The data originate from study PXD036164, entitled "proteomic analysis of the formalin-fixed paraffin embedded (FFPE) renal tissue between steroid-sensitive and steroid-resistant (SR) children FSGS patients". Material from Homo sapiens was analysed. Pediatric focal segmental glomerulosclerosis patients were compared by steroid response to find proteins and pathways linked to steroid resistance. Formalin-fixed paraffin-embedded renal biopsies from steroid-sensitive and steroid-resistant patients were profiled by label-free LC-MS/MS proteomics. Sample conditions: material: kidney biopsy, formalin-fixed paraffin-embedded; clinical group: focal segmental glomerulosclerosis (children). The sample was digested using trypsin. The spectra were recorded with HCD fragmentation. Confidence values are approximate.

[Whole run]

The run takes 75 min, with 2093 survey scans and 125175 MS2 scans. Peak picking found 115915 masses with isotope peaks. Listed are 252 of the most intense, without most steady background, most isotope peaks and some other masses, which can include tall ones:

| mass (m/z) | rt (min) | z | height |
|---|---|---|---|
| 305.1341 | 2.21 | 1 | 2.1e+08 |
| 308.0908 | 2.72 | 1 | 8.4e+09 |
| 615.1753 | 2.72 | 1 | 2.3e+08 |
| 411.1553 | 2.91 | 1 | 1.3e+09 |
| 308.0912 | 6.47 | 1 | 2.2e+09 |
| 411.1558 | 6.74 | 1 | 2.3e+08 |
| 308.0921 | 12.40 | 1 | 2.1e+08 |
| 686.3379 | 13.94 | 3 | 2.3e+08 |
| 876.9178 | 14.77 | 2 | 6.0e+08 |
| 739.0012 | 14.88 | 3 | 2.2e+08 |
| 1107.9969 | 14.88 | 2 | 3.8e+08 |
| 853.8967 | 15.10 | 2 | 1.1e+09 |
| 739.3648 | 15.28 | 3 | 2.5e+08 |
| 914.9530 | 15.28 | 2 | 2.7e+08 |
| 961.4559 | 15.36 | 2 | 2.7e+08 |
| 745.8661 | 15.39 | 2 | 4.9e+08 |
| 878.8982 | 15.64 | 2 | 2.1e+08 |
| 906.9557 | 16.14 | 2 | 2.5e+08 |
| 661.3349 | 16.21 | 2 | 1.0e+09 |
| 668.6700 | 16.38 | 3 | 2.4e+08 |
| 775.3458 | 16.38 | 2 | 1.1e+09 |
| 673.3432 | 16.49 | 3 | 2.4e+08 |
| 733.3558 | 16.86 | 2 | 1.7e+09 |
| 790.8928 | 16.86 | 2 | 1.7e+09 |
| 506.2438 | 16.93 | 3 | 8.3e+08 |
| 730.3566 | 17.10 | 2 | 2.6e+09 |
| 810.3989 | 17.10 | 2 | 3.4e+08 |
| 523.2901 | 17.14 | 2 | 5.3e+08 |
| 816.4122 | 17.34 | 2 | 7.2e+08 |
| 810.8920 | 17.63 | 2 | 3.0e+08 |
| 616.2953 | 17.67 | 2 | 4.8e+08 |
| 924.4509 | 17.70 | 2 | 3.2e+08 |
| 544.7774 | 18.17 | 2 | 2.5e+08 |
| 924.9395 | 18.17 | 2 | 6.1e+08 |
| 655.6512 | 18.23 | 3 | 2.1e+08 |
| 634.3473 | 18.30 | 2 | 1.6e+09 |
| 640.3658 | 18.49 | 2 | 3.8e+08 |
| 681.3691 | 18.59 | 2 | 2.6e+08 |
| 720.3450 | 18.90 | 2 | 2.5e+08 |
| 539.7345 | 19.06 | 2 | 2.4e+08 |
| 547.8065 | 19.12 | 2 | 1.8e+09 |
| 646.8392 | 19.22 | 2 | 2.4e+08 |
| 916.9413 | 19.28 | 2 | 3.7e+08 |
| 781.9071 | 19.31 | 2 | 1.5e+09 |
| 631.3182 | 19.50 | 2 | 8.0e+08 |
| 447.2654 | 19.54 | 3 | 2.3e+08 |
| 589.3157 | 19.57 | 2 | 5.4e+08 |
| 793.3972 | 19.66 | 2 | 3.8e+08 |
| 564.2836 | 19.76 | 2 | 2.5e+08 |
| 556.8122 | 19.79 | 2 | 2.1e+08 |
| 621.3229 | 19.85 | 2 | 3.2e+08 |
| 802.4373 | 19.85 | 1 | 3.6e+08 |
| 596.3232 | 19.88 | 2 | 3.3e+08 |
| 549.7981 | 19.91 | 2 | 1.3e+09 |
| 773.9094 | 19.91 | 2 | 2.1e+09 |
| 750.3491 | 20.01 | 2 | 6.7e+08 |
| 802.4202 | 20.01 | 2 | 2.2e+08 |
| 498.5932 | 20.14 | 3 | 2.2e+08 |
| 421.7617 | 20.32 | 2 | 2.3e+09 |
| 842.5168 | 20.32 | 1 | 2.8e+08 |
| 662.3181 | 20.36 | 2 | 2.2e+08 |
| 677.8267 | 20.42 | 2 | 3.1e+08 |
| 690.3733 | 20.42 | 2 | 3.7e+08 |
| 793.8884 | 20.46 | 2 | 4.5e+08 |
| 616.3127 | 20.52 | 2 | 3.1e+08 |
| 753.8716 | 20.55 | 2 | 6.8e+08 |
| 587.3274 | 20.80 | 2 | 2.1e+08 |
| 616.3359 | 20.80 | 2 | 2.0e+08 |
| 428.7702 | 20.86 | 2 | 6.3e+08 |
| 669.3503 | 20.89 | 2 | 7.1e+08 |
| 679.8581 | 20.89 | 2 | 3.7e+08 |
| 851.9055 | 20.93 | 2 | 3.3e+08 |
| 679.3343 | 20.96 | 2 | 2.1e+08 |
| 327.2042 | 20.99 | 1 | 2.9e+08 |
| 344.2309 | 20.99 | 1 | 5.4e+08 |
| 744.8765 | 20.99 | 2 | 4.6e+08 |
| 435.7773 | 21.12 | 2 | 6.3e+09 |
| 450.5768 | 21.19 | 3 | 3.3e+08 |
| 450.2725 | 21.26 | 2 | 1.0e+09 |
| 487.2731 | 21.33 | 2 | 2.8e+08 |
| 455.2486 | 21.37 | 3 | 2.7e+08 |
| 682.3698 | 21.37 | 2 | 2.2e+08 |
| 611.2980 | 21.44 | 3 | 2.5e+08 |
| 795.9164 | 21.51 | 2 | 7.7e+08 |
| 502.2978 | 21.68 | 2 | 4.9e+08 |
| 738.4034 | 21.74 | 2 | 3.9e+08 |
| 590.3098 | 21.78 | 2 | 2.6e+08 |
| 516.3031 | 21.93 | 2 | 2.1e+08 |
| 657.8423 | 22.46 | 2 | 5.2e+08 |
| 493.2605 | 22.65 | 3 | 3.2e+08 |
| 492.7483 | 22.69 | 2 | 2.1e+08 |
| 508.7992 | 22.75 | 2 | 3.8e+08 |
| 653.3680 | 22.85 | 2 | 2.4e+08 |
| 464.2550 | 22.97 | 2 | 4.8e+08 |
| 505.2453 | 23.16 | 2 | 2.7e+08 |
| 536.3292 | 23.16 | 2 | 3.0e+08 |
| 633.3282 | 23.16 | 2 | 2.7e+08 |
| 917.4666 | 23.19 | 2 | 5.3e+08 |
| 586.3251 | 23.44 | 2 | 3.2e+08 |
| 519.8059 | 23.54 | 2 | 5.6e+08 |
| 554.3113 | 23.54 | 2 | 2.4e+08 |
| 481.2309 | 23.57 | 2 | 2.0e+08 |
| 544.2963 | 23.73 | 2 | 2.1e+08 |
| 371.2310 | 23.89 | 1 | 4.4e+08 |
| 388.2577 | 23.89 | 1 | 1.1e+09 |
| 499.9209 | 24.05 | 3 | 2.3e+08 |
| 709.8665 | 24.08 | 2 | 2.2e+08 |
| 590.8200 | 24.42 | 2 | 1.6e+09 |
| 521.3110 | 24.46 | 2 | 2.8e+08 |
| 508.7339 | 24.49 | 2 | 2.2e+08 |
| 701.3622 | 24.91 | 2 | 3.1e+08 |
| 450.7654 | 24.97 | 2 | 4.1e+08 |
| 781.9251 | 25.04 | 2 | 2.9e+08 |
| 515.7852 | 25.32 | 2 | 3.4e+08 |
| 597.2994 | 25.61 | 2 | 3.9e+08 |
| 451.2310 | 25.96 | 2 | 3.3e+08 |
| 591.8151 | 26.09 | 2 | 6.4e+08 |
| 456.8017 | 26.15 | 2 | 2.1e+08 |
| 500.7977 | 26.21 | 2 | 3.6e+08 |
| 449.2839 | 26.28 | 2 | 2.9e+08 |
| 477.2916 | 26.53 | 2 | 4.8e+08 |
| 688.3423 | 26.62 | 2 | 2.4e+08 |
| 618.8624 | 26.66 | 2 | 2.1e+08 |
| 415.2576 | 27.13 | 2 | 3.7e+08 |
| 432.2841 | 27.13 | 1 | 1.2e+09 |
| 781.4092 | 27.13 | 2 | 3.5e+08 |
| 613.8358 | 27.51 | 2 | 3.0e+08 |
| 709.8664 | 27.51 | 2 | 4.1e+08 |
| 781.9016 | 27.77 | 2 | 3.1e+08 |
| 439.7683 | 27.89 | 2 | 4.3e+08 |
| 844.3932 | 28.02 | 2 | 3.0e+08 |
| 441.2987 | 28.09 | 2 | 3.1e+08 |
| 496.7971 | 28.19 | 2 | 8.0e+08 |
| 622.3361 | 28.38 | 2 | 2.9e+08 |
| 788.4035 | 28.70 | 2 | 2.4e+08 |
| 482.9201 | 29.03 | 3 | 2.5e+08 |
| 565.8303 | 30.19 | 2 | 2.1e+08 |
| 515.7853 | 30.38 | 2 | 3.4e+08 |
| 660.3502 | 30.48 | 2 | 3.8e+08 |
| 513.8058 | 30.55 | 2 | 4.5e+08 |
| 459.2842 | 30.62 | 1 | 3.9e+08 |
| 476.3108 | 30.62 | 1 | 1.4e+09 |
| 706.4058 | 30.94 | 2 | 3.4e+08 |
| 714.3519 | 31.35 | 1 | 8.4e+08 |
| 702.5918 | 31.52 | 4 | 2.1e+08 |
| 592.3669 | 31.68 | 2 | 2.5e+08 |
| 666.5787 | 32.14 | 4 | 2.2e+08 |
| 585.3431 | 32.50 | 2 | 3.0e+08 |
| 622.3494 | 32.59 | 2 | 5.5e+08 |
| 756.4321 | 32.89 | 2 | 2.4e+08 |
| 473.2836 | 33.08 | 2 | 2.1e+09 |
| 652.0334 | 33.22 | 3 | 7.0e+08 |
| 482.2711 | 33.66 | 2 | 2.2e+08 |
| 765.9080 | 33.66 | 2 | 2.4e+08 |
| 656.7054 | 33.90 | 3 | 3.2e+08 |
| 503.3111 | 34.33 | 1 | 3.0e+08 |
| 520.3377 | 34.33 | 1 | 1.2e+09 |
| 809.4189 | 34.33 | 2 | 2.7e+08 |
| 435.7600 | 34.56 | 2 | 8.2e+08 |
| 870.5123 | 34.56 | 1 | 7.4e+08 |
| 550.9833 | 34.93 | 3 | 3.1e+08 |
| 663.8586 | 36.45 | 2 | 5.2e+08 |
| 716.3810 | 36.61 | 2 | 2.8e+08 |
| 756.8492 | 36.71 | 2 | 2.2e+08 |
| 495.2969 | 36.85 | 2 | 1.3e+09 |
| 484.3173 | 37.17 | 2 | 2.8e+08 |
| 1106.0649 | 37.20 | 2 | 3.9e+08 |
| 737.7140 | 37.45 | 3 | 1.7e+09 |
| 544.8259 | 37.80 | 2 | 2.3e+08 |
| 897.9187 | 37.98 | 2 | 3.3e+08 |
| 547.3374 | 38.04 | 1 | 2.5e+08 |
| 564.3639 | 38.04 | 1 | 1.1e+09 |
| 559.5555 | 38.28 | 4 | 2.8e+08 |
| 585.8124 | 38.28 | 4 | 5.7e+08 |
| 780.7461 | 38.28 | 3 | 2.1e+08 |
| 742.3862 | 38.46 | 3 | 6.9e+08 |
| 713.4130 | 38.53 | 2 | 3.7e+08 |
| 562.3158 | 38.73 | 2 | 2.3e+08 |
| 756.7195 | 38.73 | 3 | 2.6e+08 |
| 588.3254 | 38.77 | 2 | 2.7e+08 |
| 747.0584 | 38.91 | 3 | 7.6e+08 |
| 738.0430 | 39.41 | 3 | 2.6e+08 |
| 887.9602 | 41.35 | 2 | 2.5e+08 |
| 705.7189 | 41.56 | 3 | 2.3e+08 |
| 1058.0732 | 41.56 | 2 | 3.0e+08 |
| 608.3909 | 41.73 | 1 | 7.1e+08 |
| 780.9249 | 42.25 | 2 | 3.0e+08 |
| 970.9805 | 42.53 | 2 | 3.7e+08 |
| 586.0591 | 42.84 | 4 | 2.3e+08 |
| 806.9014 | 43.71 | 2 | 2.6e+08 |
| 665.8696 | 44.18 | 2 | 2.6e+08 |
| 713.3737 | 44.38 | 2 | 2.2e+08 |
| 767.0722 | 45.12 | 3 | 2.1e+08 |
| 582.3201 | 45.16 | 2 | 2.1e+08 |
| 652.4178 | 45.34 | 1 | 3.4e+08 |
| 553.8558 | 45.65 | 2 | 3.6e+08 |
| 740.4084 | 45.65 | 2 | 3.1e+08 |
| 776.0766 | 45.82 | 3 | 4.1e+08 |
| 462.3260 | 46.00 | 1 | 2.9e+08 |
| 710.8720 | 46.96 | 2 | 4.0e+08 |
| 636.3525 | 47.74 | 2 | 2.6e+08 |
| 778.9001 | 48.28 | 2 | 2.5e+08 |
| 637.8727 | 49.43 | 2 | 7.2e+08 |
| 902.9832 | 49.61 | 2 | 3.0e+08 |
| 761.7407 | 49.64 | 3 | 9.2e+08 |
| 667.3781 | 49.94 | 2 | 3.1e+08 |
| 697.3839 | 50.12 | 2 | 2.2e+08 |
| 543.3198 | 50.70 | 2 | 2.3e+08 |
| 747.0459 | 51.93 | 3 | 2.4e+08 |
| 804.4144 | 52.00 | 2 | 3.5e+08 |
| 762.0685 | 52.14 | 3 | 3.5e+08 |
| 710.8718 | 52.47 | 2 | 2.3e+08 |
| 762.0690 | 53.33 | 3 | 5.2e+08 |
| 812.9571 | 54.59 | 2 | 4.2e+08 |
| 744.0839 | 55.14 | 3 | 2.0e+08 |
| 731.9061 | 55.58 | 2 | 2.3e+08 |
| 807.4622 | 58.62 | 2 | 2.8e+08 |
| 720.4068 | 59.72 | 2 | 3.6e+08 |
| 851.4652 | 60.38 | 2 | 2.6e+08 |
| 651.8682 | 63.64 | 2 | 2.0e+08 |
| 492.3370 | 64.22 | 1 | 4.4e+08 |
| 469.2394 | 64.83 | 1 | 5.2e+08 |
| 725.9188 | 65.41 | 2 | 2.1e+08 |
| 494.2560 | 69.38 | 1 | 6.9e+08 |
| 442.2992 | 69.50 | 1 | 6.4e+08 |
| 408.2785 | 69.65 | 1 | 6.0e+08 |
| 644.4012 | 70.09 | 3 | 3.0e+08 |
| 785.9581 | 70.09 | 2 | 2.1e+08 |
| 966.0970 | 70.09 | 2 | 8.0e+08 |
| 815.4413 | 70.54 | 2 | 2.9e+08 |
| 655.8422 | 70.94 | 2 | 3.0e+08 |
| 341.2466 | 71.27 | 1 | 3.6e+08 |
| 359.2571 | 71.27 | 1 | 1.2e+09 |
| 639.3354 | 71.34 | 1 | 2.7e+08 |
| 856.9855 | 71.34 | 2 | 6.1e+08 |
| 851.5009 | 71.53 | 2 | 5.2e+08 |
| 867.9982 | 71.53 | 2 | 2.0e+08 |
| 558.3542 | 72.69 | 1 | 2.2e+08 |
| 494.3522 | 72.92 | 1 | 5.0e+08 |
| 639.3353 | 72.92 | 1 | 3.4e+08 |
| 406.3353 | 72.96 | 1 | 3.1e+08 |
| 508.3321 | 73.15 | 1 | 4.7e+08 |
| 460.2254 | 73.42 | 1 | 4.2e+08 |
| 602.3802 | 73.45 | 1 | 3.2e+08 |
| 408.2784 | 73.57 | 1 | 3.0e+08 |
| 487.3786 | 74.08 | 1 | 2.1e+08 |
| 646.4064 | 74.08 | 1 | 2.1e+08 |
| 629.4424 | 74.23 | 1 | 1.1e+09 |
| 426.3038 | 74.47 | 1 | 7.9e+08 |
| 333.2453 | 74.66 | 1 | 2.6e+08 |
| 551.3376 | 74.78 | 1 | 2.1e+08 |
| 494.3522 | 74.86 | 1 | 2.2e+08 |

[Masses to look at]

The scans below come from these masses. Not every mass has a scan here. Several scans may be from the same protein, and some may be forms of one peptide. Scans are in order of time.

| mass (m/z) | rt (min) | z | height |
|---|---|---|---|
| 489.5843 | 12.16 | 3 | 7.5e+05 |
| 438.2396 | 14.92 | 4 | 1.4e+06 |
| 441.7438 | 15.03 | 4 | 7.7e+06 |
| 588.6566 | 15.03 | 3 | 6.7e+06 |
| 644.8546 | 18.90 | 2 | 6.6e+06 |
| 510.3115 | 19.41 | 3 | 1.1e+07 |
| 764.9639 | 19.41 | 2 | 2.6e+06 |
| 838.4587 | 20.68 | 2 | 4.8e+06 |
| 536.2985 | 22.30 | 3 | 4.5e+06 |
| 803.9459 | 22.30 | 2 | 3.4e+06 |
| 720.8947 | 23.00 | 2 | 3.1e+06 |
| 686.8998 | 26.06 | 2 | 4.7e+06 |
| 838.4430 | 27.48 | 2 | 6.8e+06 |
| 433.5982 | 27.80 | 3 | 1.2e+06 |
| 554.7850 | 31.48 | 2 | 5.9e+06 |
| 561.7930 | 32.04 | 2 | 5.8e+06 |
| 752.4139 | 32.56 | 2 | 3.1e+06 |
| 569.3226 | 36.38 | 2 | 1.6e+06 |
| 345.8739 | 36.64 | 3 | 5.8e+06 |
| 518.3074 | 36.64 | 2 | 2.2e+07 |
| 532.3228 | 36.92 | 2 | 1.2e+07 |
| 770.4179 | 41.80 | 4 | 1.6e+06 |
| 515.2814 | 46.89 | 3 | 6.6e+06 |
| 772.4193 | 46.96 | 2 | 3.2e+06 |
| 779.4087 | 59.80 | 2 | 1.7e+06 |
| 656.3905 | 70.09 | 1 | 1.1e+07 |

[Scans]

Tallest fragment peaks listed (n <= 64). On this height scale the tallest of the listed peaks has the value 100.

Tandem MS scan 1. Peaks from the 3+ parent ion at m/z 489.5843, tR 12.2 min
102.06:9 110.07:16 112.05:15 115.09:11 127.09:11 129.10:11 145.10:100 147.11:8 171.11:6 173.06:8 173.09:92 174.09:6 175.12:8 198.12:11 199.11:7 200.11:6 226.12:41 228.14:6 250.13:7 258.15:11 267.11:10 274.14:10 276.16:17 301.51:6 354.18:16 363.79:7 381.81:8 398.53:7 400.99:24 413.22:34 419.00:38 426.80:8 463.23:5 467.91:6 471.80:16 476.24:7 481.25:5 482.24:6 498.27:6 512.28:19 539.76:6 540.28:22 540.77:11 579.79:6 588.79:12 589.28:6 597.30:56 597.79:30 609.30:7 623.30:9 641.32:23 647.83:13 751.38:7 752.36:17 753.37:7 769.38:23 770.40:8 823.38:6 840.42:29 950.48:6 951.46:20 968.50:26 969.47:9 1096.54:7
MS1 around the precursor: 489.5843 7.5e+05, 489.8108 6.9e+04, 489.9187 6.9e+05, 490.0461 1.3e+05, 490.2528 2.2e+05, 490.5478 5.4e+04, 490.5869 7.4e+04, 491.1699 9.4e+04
Peaks accounted for: {"y1 +K": 147.11, "y2 +E": 276.16, "y3 +H": 413.22, "y4 +V": 512.28, "y5 +E": 641.32, "y6 +Q": 769.38, "y7 +A": 840.42, "y9 +QQ": 1096.54, "y10^2 +P": 597.30, "y10^3": 398.53, "y11^2 +T": 647.83, "b2 +TA": 173.09, "b3 +T": 274.14, "y1-H2O": 129.10, "y2-H2O": 258.15, "y6-H2O": 751.38, "y6-NH3": 752.36, "y7-NH3": 823.38, "y8-H2O": 950.48, "y8-NH3": 951.46, "y10-NH3^2": 588.79, "b6-H2O": 609.30, "a2": 145.10, "internal TP-CO": 171.11, "internal PQ-CO": 198.12, "internal TP": 199.11, "internal PQ": 226.12, "internal HE": 267.11, "internal PQQ": 354.18, "imm(E)": 102.06, "imm(H)": 110.07}
Candidate: TATPQQAQEVHEK (confidence 0.99)

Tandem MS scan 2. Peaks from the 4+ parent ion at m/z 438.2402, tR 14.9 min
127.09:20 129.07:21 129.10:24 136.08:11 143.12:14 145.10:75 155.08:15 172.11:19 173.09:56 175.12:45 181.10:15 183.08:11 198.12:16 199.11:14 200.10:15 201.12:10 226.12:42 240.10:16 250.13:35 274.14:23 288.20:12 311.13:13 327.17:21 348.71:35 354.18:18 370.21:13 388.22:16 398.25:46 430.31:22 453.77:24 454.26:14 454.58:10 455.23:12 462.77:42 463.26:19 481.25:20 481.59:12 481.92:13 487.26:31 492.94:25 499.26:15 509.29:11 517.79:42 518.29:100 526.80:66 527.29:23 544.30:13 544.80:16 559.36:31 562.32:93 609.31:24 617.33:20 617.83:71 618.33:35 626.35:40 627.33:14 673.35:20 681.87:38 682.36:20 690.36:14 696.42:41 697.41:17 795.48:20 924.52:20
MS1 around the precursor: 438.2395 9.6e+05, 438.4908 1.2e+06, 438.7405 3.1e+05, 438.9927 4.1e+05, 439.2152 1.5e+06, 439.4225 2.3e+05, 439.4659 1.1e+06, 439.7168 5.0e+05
Relative to scan 1, the neutral mass is about 283.20 Da heavier. Shared peaks include scan 1's b2 and b3. Shifted by that mass: scan 1's y1 to 430.31 (y3 here), y2 to 559.36 (y4 here), y3 to 696.42 (y5 here), y4 to 795.48 (y6 here), y5 to 924.52 (y7 here).
Peaks accounted for: {"y1 +R": 175.12, "y2 +L": 288.20, "y3 +K(+14.02)": 430.31, "y4 +E": 559.36, "y5 +H": 696.42, "y5^2": 348.71, "y6 +V": 795.48, "y6^2": 398.25, "y7 +E": 924.52, "y7^2": 462.77, "y8^2 +Q": 526.80, "y9^2 +A": 562.32, "y10^2 +Q": 626.35, "y12^3 +PQ": 492.94, "b2 +TA": 173.09, "b3 +T": 274.14, "y7-H2O^2": 453.77, "y7-NH3^2": 454.26, "y8-H2O^2": 517.79, "y8-NH3^2": 518.29, "y10-H2O^2": 617.33, "y10-NH3^2": 617.83, "y11-NH3^2": 681.87, "b2-H2O": 155.08, "b5-H2O": 481.25, "b6-H2O": 609.31, "a2": 145.10, "internal TP-H2O": 181.10, "internal PQ-CO": 198.12, "internal TP": 199.11, "internal QA": 200.10, "internal PQ": 226.12, "internal TPQ": 327.17, "internal PQQ": 354.18}
Candidate: TATPQQAQEVHEK(+14.02)LR (confidence 0.85); something else (confidence 0.15)

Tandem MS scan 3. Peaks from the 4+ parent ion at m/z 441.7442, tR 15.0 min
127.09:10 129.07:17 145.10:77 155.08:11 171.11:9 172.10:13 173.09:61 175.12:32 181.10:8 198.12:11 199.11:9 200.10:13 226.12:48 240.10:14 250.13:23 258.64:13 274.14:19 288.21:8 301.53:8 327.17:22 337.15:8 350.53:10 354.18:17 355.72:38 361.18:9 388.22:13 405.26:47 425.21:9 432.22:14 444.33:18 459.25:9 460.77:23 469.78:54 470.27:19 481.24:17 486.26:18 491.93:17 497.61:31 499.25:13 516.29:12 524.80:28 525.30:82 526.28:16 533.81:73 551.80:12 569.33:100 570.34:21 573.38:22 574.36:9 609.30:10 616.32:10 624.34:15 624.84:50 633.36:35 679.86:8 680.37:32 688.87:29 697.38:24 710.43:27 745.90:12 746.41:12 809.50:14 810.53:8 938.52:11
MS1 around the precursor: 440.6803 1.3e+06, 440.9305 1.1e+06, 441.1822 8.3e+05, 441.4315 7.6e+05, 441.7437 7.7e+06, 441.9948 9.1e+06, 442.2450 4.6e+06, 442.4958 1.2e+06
Compared with scan 2, this peptide measures about 14.02 Da heavier. Shared peaks include that scan's b2, b3, y1 and y2. Moved by the same mass, divided by the ion's charge: that scan's y3 to 444.33, y4 to 573.38, y5 to 710.43, y5^2 to 355.72, y6 to 809.50.
Peaks accounted for: {"y1 +R": 175.12, "y2 +L": 288.21, "y3 +K(+28.03)": 444.33, "y4 +E": 573.38, "y5 +H": 710.43, "y5^2": 355.72, "y6 +V": 809.50, "y6^2": 405.26, "y7^2 +E": 469.78, "y8^2 +Q": 533.81, "y9^2 +A": 569.33, "y10^2 +Q": 633.36, "y11^2 +Q": 697.38, "y12^2 +P": 745.90, "y12^3": 497.61, "b2 +TA": 173.09, "b3 +T": 274.14, "b5 +PQ": 499.25, "y7-H2O^2": 460.77, "y8-H2O^2": 524.80, "y8-NH3^2": 525.30, "y10-H2O^2": 624.34, "y10-NH3^2": 624.84, "y11-NH3^2": 688.87, "b2-H2O": 155.08, "b5-H2O": 481.24, "b6-H2O": 609.30, "a2": 145.10, "internal TP-CO": 171.11, "internal TP-H2O": 181.10, "internal PQ-CO": 198.12, "internal TP": 199.11, "internal QA": 200.10, "internal PQ": 226.12, "internal TPQ": 327.17, "internal PQQ": 354.18, "internal PQQA": 425.21}
Candidate: TATPQQAQEVHEK(+28.03)LR (confidence 0.90)

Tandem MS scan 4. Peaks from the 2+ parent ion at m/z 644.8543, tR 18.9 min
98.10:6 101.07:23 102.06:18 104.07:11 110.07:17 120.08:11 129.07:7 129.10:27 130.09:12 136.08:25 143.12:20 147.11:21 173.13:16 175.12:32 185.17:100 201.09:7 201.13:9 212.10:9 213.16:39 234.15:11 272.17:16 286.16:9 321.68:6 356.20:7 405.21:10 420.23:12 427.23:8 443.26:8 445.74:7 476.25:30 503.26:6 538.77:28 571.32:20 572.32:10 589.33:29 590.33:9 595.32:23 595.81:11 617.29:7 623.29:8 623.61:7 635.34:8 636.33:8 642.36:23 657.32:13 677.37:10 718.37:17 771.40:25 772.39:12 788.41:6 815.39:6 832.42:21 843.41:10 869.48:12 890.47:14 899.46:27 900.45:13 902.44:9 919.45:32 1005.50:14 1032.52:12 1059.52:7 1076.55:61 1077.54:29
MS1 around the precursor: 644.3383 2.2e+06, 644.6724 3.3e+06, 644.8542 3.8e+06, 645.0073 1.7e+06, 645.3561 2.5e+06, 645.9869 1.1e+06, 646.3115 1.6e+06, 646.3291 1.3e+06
Peaks accounted for: {"y1 +K": 147.11, "y2 +S": 234.15, "y3 +W": 420.23, "y5 +K(+14.02)D": 677.37, "y7 +NV": 890.47, "y7^2": 445.74, "y8 +D": 1005.50, "y8^2": 503.26, "y9 +A": 1076.55, "y9^2": 538.77, "y10^2 +I": 595.32, "b2 +VI": 213.16, "b8": 869.48, "y1-H2O": 129.10, "y1-NH3": 130.09, "y9-NH3": 1059.52, "a2": 185.17, "prec-NH3^2": 636.33}
Candidate: VIADNVK(+14.02)DWSK (confidence 0.70); VIADNVKD(+14.02)WSK (confidence 0.20)
The fragments leave the site open.

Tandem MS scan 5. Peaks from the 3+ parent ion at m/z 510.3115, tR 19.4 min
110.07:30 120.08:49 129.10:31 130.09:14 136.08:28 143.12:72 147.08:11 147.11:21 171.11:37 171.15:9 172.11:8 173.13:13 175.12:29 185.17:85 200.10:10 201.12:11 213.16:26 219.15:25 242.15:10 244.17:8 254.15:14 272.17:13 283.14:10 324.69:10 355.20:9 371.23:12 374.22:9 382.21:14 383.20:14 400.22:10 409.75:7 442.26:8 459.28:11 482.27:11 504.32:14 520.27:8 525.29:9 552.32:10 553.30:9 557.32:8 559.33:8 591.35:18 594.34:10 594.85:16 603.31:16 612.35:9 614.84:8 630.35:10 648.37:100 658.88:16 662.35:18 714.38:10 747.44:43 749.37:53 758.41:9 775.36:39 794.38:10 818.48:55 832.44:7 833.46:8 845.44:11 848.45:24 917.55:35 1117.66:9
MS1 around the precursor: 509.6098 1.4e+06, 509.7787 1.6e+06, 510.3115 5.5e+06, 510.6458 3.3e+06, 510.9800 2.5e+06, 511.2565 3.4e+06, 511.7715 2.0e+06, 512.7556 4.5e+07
Peaks accounted for: {"y1 +K": 147.11, "y5": 504.32, "y6 +S": 591.35, "y7 +G": 648.37, "y7^2": 324.69, "y8 +V": 747.44, "y8^2": 374.22, "y9 +A": 818.48, "y9^2": 409.75, "y10 +V": 917.55, "y10^2": 459.28, "y12 +TV": 1117.66, "y12^2": 559.33, "y13^2 +A": 594.85, "y14^2 +Q": 658.88, "b2 +VL": 213.16, "y1-H2O": 129.10, "y1-NH3": 130.09, "a2": 185.17, "internal ATVV": 371.23, "internal QATV": 400.22}
Candidate: VLQATVVAVGSGSK(+28.03)GK (confidence 0.85); something else (confidence 0.15)

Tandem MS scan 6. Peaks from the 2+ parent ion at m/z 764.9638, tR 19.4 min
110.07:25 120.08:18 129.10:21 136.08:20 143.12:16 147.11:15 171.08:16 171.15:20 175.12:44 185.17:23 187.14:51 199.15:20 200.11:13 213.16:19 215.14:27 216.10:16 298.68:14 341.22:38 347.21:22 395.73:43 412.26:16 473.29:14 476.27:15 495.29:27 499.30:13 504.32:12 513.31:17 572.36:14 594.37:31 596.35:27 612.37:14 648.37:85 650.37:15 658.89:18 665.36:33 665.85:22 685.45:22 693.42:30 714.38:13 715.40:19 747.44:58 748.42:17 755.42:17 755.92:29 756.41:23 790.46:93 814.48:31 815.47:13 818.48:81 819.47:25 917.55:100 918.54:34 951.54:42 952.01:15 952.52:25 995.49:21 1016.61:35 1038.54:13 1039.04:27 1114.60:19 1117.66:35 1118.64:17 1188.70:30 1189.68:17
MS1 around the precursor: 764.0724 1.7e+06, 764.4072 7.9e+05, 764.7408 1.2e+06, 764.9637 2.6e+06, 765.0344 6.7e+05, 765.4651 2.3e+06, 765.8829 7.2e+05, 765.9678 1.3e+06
The same neutral mass as scan 5, in a different charge state and at about the same time. Recurring here: that scan's y1, y5, y7, y8, y9, y10, y12 and y14^2.
Peaks accounted for: {"y1 +K": 147.11, "y5": 504.32, "y7 +GS": 648.37, "y8 +V": 747.44, "y9 +A": 818.48, "y10 +V": 917.55, "y11 +V": 1016.61, "y12 +T": 1117.66, "y13 +A": 1188.70, "y14^2 +Q": 658.89, "b2 +VL": 213.16, "b3 +Q": 341.22, "b4 +A": 412.26, "b5 +T": 513.31, "b6 +V": 612.37, "y1-H2O": 129.10, "y14-NH3^2": 650.37, "b5-H2O": 495.29, "b6-H2O": 594.37, "a2": 185.17}
Candidate: VLQATVVAVGSGSK(+28.03)GK (confidence 0.85); something else (confidence 0.15)

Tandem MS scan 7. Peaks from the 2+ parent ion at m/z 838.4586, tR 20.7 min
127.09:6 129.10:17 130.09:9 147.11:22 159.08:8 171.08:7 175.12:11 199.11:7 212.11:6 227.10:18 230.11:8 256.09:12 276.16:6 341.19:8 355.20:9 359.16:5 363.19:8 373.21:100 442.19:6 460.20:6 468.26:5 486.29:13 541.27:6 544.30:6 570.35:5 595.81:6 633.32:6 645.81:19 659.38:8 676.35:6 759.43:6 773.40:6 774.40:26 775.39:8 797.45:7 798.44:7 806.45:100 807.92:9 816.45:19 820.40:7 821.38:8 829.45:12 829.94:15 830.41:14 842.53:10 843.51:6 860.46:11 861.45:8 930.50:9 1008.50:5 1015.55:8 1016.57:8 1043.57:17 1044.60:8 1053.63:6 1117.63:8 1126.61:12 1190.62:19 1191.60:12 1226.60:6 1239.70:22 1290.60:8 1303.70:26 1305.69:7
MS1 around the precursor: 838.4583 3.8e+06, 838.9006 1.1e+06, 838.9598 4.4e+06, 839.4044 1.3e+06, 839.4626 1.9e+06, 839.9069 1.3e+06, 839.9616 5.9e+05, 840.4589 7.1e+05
Peaks accounted for: {"y1 +K": 147.11, "y2 +E": 276.16, "y3 +P": 373.21, "y4 +L": 486.29, "y5 +M(+15.99)": 633.32, "y8 +GGI": 860.46, "y10 +TK(+28.03)": 1117.63, "y12^2 +TV": 659.38, "y14^2 +AE": 759.43, "b2 +SA": 159.08, "b3 +A": 230.11, "b4 +E": 359.16, "b5 +T": 460.20, "b8 +VTK(+28.03)": 816.45, "b10 +GG": 930.50, "b11 +I": 1043.57, "b12 +M(+15.99)": 1190.62, "b12^2": 595.81, "b13 +L": 1303.70, "y1-H2O": 129.10, "y1-NH3": 130.09, "y3-H2O": 355.20, "y10-CH4SO": 1053.63, "b3-H2O": 212.11, "b5-H2O": 442.19, "b6-H2O": 541.27, "b8-H2O": 798.44, "b12-CH4SO": 1126.61, "b13-CH4SO": 1239.70, "prec-CH4SO^2": 806.45, "prec-H2O^2": 829.45, "prec-NH3^2": 829.94, "internal PE-CO": 199.11, "internal PE": 227.10}
Candidate: SAAETVTK(+28.03)GGIM(+15.99)LPEK (confidence 0.85); something else (confidence 0.15)

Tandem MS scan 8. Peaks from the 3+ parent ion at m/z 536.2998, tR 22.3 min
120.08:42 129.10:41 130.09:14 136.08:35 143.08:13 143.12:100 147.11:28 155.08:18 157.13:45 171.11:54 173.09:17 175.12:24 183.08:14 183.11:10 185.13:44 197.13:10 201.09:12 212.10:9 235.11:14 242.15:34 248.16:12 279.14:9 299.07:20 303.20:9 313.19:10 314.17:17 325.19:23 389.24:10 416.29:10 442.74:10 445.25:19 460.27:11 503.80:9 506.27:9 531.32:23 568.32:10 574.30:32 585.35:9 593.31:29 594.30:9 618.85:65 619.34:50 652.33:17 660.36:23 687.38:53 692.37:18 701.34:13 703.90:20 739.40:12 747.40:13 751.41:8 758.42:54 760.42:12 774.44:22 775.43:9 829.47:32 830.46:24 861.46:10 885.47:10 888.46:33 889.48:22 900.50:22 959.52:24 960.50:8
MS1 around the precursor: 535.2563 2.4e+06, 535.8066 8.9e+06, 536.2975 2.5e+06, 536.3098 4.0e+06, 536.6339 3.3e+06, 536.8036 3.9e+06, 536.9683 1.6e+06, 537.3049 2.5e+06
Peaks accounted for: {"y1 +K": 147.11, "y2 +T": 248.16, "y5 +FEQ": 652.33, "y6 +V": 751.41, "y8^2 +K(+28.03)V": 503.80, "y9^2 +E": 568.32, "y10^2 +T": 618.85, "y12^2 +GI": 703.90, "b2 +EA": 201.09, "y1-H2O": 129.10, "y1-NH3": 130.09, "b2-H2O": 183.08, "b7-H2O": 739.40, "a2": 173.09, "imm(F)": 120.08}
Candidate: EAGITEK(+28.03)VVFEQTK (confidence 0.90)

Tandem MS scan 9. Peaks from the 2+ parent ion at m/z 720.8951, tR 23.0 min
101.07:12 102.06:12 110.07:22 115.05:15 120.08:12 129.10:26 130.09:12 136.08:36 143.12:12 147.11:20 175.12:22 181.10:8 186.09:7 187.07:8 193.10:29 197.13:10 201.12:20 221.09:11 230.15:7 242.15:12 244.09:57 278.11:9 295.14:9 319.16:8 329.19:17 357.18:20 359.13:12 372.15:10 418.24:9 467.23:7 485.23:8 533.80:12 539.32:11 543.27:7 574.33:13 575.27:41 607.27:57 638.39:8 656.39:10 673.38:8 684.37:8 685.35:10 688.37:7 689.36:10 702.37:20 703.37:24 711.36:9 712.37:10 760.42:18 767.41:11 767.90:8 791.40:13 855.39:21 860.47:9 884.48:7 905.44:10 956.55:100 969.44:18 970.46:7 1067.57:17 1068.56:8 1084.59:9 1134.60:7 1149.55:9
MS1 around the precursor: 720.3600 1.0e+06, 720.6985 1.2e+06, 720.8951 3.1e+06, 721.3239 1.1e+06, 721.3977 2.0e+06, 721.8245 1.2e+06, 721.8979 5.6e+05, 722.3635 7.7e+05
Peaks accounted for: {"y1 +K": 147.11, "y3 +GD": 319.16, "y4 +V": 418.24, "y5 +K(+27.99)": 574.33, "y6 +V": 673.38, "y7 +S": 760.42, "y9 +PV": 956.55, "y10 +Q": 1084.59, "b2 +GG": 115.05, "b3 +E": 244.09, "b4 +I": 357.18, "b5 +Q": 485.23, "y1-H2O": 129.10, "y1-NH3": 130.09, "y10-NH3": 1067.57, "y10-H2O^2": 533.80, "b5-H2O": 467.23, "a4": 329.19, "prec-NH3^2": 712.37, "internal PVSVK(+27.99)": 539.32, "internal PVSVK(+27.99)V": 638.39, "imm(Q)": 101.07, "imm(E)": 102.06}
Candidate: GGEIQPVSVK(+27.99)VGDK (confidence 0.90)

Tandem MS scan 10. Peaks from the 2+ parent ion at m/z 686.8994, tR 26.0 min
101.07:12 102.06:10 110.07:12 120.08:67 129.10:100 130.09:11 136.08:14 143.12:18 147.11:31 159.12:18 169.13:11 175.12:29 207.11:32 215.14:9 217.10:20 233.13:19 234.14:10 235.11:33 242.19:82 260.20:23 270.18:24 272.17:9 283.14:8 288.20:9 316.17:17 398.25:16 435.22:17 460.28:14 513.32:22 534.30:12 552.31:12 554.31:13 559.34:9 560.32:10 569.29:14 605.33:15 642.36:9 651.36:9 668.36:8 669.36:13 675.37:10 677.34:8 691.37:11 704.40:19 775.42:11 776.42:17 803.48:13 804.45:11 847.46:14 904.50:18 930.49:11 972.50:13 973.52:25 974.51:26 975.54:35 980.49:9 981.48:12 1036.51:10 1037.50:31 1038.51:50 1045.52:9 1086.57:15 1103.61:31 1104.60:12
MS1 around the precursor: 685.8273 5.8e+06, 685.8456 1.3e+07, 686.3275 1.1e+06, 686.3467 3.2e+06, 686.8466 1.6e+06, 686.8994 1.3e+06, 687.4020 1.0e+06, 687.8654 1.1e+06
Peaks accounted for: {"y1 +K": 147.11, "y5": 435.22, "y6 +V": 534.30, "y7 +A": 605.33, "y8 +V": 704.40, "y9 +V": 803.48, "y10 +T": 904.50, "y11 +A": 975.54, "y12 +Q": 1103.61, "y12^2": 552.31, "b2 +(+57.02)-VL": 270.18, "b3 +Q": 398.25, "y1-NH3": 130.09, "y12-NH3": 1086.57, "a1": 129.10, "a2": 242.19, "imm(Q)": 101.07}
Candidate: (+57.02)-VLQATVVAVGSGSK (confidence 0.65); something else (confidence 0.35)

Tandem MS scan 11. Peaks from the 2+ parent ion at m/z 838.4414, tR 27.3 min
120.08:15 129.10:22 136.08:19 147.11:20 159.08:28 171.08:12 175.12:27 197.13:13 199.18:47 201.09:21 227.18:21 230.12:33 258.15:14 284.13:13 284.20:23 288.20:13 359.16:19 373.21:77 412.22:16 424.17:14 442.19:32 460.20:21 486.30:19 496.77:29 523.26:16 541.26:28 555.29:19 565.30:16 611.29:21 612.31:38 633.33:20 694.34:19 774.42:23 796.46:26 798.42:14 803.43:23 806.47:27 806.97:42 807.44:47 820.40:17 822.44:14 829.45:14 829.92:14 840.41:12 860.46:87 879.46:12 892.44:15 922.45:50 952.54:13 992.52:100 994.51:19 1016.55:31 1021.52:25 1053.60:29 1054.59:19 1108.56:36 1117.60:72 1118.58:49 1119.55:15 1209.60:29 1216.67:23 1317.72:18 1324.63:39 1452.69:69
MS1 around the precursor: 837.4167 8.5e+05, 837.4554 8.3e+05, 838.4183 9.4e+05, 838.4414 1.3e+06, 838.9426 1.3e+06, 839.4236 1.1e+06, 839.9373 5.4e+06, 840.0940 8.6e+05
The same precursor as scan 7, but 7 min later. A modification may sit on another residue here, which would move the fragments between the two sites. Recurring here: that scan's b3, b4, b5, y1, y3, y4, y5 and y8.
Peaks accounted for: {"y1 +K": 147.11, "y3 +PE": 373.21, "y4 +L": 486.30, "y5 +M(+15.99)": 633.33, "y7 +GI": 803.43, "y8 +G": 860.46, "y9 +K(+27.99)": 1016.55, "y10 +T": 1117.60, "y11 +V": 1216.67, "y12 +T": 1317.72, "b2 +SA": 159.08, "b3 +A": 230.12, "b4 +E": 359.16, "b5 +T": 460.20, "y1-H2O": 129.10, "y8-CH4SO": 796.46, "y10-CH4SO": 1053.60, "b5-H2O": 442.19, "b6-H2O": 541.26, "prec-NH3^2": 829.92}
Candidate: SAAETVTK(+27.99)GGIM(+15.99)LPEK (confidence 0.90)

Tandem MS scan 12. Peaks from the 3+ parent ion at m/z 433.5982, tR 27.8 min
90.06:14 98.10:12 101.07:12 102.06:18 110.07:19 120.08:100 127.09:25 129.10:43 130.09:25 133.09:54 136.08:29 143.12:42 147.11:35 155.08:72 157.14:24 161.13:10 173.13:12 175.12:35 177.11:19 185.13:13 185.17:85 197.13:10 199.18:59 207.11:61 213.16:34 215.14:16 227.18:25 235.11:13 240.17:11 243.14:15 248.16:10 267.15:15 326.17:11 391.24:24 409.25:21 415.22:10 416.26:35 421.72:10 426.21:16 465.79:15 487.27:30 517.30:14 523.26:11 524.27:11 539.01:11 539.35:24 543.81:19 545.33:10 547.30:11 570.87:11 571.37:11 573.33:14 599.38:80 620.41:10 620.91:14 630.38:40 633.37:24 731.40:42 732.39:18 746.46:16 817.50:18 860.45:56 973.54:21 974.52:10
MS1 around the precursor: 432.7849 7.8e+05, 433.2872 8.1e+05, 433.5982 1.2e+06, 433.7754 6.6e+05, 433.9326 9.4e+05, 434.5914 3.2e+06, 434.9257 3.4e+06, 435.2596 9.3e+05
Peaks accounted for: no ion series assigned
Candidate: unassigned

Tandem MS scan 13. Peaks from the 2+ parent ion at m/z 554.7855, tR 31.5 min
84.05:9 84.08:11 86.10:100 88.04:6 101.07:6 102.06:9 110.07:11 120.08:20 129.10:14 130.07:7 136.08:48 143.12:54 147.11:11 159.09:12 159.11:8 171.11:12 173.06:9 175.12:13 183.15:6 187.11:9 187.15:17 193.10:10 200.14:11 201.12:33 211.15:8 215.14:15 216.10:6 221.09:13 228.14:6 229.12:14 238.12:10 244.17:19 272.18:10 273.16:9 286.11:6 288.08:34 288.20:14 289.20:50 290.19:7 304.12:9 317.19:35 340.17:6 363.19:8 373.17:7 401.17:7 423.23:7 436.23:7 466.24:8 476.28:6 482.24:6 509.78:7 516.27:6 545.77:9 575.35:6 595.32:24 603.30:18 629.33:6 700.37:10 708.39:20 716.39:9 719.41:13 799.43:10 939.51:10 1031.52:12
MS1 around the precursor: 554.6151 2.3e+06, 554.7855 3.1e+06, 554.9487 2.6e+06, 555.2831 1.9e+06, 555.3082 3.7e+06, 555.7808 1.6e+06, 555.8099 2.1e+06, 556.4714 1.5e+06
Peaks accounted for: {"y5": 595.32, "y6 +L": 708.39, "b2 +DG": 173.06, "b3 +D": 288.08, "b4 +I": 401.17, "a1": 88.04, "a4": 373.17, "prec-H2O^2": 545.77, "imm(L/I)": 86.10, "imm(Y)": 136.08}
Candidate: DGDILGK(+14.02)YVD (confidence 0.25); DGDILGKYVD(+14.02) (confidence 0.15); something else (confidence 0.60)
The fragments leave the site open.

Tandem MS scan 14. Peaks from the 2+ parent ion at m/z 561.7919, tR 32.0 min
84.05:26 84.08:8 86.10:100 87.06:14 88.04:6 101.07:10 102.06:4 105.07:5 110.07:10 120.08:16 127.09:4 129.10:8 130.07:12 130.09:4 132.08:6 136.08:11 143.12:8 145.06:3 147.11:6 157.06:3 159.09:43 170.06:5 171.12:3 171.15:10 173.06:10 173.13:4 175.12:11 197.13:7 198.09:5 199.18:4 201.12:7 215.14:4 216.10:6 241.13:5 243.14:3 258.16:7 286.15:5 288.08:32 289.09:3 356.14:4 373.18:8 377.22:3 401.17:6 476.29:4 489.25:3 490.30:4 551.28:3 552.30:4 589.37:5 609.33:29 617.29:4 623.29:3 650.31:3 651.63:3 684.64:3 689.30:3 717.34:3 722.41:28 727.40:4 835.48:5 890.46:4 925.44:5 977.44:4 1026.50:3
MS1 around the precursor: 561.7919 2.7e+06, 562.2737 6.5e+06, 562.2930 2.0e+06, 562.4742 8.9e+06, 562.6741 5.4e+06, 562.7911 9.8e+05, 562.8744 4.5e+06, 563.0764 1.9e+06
Peaks accounted for: {"y4": 552.30, "y5 +G": 609.33, "y6 +L": 722.41, "y7 +I": 835.48, "b2 +DG": 173.06, "b3 +D": 288.08, "b4 +I": 401.17, "b7 +LGK(+28.03)": 727.40, "b8 +Y": 890.46, "a1": 88.04, "a2": 145.06, "internal GK(+28.03)Y": 377.22, "internal GK(+28.03)YV": 476.29, "internal LGK(+28.03)Y": 490.30, "imm(L/I)": 86.10, "imm(Y)": 136.08}
Candidate: DGDILGK(+28.03)YVD (confidence 0.90)

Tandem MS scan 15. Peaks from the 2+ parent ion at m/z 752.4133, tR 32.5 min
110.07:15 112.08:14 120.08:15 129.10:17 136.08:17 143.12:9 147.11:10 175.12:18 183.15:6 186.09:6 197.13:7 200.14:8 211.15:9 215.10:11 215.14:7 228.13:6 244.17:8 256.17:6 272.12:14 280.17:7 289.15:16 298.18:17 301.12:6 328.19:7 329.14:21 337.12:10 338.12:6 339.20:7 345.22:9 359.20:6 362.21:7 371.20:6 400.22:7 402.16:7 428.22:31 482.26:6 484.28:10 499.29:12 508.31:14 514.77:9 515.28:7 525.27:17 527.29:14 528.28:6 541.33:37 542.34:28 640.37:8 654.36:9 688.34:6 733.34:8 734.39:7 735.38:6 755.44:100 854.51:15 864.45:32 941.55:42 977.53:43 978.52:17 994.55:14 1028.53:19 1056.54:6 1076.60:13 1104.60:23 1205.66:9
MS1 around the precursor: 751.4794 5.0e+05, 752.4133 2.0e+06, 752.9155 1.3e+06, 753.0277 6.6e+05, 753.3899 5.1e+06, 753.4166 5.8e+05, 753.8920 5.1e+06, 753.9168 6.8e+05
Peaks accounted for: {"y1 +K": 147.11, "y5": 525.27, "y8 +LPE": 864.45, "y9 +L": 977.53, "y10 +V": 1076.60, "b4": 428.22, "b5 +V": 527.29, "b6 +L": 640.37, "a2": 129.10, "a4": 400.22, "a5": 499.29, "internal DK(+27.99)V": 371.20, "imm(Y)": 136.08}
Candidate: VGDK(+27.99)VLLPEYGGTK (confidence 0.35); something else (confidence 0.65)

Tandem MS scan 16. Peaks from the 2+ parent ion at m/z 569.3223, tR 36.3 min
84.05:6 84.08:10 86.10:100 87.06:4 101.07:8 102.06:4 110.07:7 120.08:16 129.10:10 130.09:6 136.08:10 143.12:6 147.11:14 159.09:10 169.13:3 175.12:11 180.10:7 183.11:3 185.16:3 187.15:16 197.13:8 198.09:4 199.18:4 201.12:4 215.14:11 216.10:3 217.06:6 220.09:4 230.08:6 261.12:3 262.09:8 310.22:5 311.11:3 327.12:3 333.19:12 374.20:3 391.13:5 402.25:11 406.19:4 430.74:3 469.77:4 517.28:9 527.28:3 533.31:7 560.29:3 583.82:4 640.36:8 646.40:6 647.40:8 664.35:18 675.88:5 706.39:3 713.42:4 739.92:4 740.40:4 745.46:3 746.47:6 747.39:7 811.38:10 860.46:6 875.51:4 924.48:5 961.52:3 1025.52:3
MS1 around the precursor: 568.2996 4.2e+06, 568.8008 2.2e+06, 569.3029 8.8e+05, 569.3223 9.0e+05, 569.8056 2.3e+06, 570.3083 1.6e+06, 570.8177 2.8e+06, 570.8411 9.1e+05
Peaks accounted for: no ion series assigned
Candidate: none found

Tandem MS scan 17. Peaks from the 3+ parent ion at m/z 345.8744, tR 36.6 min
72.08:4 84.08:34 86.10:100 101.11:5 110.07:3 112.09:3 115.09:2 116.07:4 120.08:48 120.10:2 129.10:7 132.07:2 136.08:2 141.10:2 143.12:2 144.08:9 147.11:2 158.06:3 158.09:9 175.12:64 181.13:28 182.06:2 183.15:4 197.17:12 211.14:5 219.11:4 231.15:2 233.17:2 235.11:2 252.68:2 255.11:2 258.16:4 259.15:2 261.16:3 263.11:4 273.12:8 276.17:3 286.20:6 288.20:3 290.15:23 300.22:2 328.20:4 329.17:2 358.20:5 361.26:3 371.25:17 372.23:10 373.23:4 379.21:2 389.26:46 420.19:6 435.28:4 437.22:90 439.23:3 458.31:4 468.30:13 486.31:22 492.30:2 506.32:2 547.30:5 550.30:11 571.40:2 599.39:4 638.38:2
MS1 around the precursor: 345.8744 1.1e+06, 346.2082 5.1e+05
Peaks accounted for: {"y1 +R": 175.12, "y2 +D": 290.15, "y3 +F": 437.22, "y3^2": 219.11, "y4 +L": 550.30, "b2 +KF": 276.17, "b3 +L": 389.26, "b4 +P": 486.31, "y1-NH3": 158.09, "y2-NH3": 273.12, "y3-NH3": 420.19, "b2-H2O": 258.16, "b2-NH3": 259.15, "b3-H2O": 371.25, "b4-H2O": 468.30, "a1": 101.11, "a3": 361.26, "a4": 458.31, "internal LP-CO": 183.15, "internal LP": 211.14, "internal FL-CO": 233.17, "internal FD-CO": 235.11, "internal FL": 261.16, "internal FD": 263.11, "imm(K-NH3)": 84.08, "imm(L/I)": 86.10, "imm(R-NH3)": 112.09, "imm(F)": 120.08}
Candidate: KFLPLFDR (confidence 0.99)

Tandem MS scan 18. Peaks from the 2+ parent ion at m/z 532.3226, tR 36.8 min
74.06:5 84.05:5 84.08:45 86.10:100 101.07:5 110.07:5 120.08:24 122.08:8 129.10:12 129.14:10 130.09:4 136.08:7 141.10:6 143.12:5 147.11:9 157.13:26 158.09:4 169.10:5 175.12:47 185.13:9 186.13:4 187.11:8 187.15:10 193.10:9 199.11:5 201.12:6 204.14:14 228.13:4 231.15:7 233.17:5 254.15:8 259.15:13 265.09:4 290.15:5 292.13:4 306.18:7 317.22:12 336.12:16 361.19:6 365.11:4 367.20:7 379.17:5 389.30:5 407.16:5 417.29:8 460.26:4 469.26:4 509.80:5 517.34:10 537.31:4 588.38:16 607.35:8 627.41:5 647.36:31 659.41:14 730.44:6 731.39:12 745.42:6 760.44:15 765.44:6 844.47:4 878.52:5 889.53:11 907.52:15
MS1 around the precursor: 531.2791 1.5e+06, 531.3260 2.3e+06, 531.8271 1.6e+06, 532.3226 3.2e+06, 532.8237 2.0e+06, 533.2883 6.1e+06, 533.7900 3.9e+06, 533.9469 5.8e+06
Relative to scan 17, this peptide measures about 28.03 Da heavier. The peaks in common include scan 17's y1 and y2. Shifted by that mass: scan 17's b3 to 417.29.
Peaks accounted for: {"y1 +R": 175.12, "y2 +D": 290.15, "y5 +PLF": 647.36, "y6 +L": 760.44, "y7 +F": 907.52, "b1 +(+28.03)-K": 157.13, "b3 +FL": 417.29, "b5 +PL": 627.41, "b7 +FD": 889.53, "y1-NH3": 158.09, "a1": 129.14, "a3": 389.30, "imm(K-NH3)": 84.08, "imm(L/I)": 86.10, "imm(F)": 120.08}
Candidate: (+28.03)-KFLPLFDR (confidence 0.55); K(+28.03)FLPLFDR (confidence 0.30)
The fragments leave the site open.

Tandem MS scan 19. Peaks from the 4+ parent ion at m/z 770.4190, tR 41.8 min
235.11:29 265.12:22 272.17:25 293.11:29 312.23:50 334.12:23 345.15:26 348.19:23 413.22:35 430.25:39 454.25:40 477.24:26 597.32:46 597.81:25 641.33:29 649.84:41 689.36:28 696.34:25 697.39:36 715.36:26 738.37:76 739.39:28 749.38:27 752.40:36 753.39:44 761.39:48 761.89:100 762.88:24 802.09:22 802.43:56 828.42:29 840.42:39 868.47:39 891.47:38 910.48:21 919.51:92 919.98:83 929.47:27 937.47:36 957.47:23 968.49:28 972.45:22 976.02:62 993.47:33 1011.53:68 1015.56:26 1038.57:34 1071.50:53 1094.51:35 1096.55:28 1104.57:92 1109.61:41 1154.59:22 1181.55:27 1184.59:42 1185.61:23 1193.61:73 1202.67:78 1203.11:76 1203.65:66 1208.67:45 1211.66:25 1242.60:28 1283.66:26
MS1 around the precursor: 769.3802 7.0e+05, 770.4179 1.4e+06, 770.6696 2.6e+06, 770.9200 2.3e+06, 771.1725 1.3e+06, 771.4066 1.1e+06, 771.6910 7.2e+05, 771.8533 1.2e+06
Peaks accounted for: {"y3 +HEK": 413.22, "y5 +EV": 641.33, "y7 +AQ": 840.42, "y8 +Q": 968.49, "y9 +Q": 1096.55, "y10 +P": 1193.61, "y18^2": 976.02, "y19^2 +A": 1011.53, "y20^2 +W": 1104.57, "y22^2 +PV": 1202.67, "y22^3": 802.09, "b3 +VVL": 312.23, "y17-H2O^2": 910.48, "internal LAY": 348.19, "internal PVWA": 454.25, "y22^3 iso1": 802.43}
Candidate: VVLAYEPVWAIGTGK(+28.03)TATPQQAQEVHEK (confidence 0.35); something else (confidence 0.65)

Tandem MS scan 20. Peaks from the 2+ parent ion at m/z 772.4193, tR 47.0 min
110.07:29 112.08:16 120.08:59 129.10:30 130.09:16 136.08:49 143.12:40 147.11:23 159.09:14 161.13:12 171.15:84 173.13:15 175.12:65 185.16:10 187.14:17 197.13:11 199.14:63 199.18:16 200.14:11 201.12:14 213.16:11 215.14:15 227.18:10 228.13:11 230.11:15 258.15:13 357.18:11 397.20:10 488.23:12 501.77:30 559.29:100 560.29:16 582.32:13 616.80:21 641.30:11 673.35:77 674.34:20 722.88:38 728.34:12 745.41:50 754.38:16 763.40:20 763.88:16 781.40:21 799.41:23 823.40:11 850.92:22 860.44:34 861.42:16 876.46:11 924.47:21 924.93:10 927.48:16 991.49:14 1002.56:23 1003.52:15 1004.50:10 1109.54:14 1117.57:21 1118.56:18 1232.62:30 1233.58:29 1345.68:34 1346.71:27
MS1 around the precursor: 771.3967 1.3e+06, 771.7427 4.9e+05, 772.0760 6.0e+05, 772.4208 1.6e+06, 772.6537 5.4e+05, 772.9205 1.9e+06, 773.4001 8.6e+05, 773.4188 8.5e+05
Peaks accounted for: {"y1 +R": 175.12, "y5": 745.41, "y6 +D": 860.44, "y7 +K(+14.02)": 1002.56, "y7^2": 501.77, "y8 +D": 1117.57, "y8^2": 559.29, "y9^2 +D": 616.80, "y10 +L": 1345.68, "y10^2": 673.35, "y11^2 +V": 722.88, "b2 +VV": 199.14, "b7": 799.41, "b9 +YF": 1109.54, "b7-H2O": 781.40, "a2": 171.15, "prec-H2O^2": 763.40, "internal VL-CO": 185.16, "internal VL": 213.16, "internal DK(+14.02)": 258.15, "imm(F)": 120.08, "imm(Y)": 136.08}
Candidate: VVLDDK(+14.02)DYFLFR (confidence 0.85); something else (confidence 0.15)

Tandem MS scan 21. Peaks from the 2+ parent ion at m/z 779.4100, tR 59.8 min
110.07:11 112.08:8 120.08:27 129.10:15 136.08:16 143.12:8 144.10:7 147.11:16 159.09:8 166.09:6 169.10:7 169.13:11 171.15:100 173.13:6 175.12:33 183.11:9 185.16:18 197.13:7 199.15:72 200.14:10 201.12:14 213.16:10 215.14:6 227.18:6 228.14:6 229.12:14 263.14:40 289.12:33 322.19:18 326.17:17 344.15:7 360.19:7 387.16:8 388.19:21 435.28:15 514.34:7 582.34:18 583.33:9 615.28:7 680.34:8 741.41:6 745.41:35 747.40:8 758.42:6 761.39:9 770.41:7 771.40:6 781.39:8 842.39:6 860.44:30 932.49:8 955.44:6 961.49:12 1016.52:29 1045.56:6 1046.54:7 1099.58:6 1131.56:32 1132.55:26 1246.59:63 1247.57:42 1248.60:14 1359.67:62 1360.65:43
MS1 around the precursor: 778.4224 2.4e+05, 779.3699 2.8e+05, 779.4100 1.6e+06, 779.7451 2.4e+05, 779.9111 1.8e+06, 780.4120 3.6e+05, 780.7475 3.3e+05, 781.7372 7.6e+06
Compared with scan 20, the neutral mass is about 13.98 Da heavier. The peaks in common include that scan's b2, y1, y5 and y6. Shifted by that mass, divided by the ion's charge: scan 20's y7 to 1016.52, y8 to 1131.56, y10 to 1359.67, y10^2 to 680.34.
Peaks accounted for: {"y1 +R": 175.12, "y2 +F": 322.19, "y3 +L": 435.28, "y4 +F": 582.34, "y5 +Y": 745.41, "y6 +D": 860.44, "y7 +K(+27.99)": 1016.52, "y8 +D": 1131.56, "y9 +D": 1246.59, "y10 +L": 1359.67, "y10^2": 680.34, "b2 +VV": 199.15, "y9-NH3^2": 615.28, "a2": 171.15, "prec-H2O^2": 770.41, "internal VL-CO": 185.16, "internal LD-CO": 201.12, "internal VL": 213.16, "internal LD": 229.12, "internal LDD": 344.15, "imm(F)": 120.08, "imm(Y)": 136.08}
Candidate: VVLDDK(+27.99)DYFLFR (confidence 0.90)

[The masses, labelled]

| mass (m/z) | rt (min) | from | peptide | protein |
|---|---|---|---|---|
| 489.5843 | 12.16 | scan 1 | TATPQQAQEVHEK | TPI1 |
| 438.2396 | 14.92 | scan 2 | TATPQQAQEVHEK(+14.02)LR | TPI1 |
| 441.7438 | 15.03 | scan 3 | TATPQQAQEVHEK(+28.03)LR | TPI1 |
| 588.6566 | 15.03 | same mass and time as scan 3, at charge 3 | TATPQQAQEVHEK(+28.03)LR | TPI1 |
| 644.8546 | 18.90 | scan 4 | VIADNVK(+14.02)DWSK (site uncertain) | TPI1 |
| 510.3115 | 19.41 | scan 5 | VLQATVVAVGSGSK(+28.03)GK | HSPE1 |
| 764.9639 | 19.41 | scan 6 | VLQATVVAVGSGSK(+28.03)GK | HSPE1 |
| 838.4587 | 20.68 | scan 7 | SAAETVTK(+28.03)GGIM(+15.99)LPEK | HSPE1 |
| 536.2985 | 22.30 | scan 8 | EAGITEK(+28.03)VVFEQTK | TPI1 |
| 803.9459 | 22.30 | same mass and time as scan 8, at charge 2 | EAGITEK(+28.03)VVFEQTK | TPI1 |
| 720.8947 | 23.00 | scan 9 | GGEIQPVSVK(+27.99)VGDK | HSPE1 |
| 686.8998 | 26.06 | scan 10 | (+57.02)-VLQATVVAVGSGSK (uncertain) | HSPE1, if the peptide is right |
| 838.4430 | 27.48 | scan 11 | SAAETVTK(+27.99)GGIM(+15.99)LPEK | HSPE1 |
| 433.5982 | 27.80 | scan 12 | not assigned | - |
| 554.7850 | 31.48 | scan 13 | DGDILGK(+14.02)YVD (only a guess) | HSPE1, if the peptide is right |
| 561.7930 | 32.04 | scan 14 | DGDILGK(+28.03)YVD | HSPE1 |
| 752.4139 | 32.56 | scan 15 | VGDK(+27.99)VLLPEYGGTK (only a guess) | HSPE1, if the peptide is right |
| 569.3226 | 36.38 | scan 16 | not assigned | - |
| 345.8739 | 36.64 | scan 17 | KFLPLFDR | HSPE1 |
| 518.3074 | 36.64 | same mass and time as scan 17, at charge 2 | KFLPLFDR | HSPE1 |
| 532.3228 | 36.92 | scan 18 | (+28.03)-KFLPLFDR (site uncertain) | HSPE1 |
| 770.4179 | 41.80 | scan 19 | VVLAYEPVWAIGTGK(+28.03)TATPQQAQEVHEK (only a guess) | TPI1, if the peptide is right |
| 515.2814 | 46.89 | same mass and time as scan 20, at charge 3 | VVLDDK(+14.02)DYFLFR | HSPE1 |
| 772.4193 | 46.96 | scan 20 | VVLDDK(+14.02)DYFLFR | HSPE1 |
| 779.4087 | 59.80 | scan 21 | VVLDDK(+27.99)DYFLFR | HSPE1 |
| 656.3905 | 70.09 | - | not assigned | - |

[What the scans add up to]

- Scans 1, 2, 3, 4 and 8: 4 peptides of Triosephosphate isomerase (TPI1, P60174). These scans cover residues 136-160 and 176-190 of its 249 residues. Scan 19 may belong here too.
- Scans 5, 6, 7, 9, 11, 14, 17, 18, 20 and 21: 6 peptides of 10 kDa heat shock protein, mitochondrial (HSPE1, P61604). These scans cover residues 8-15, 21-36, 41-70 and 81-102 of its 102 residues. Scans 10, 13 and 15 may belong here too.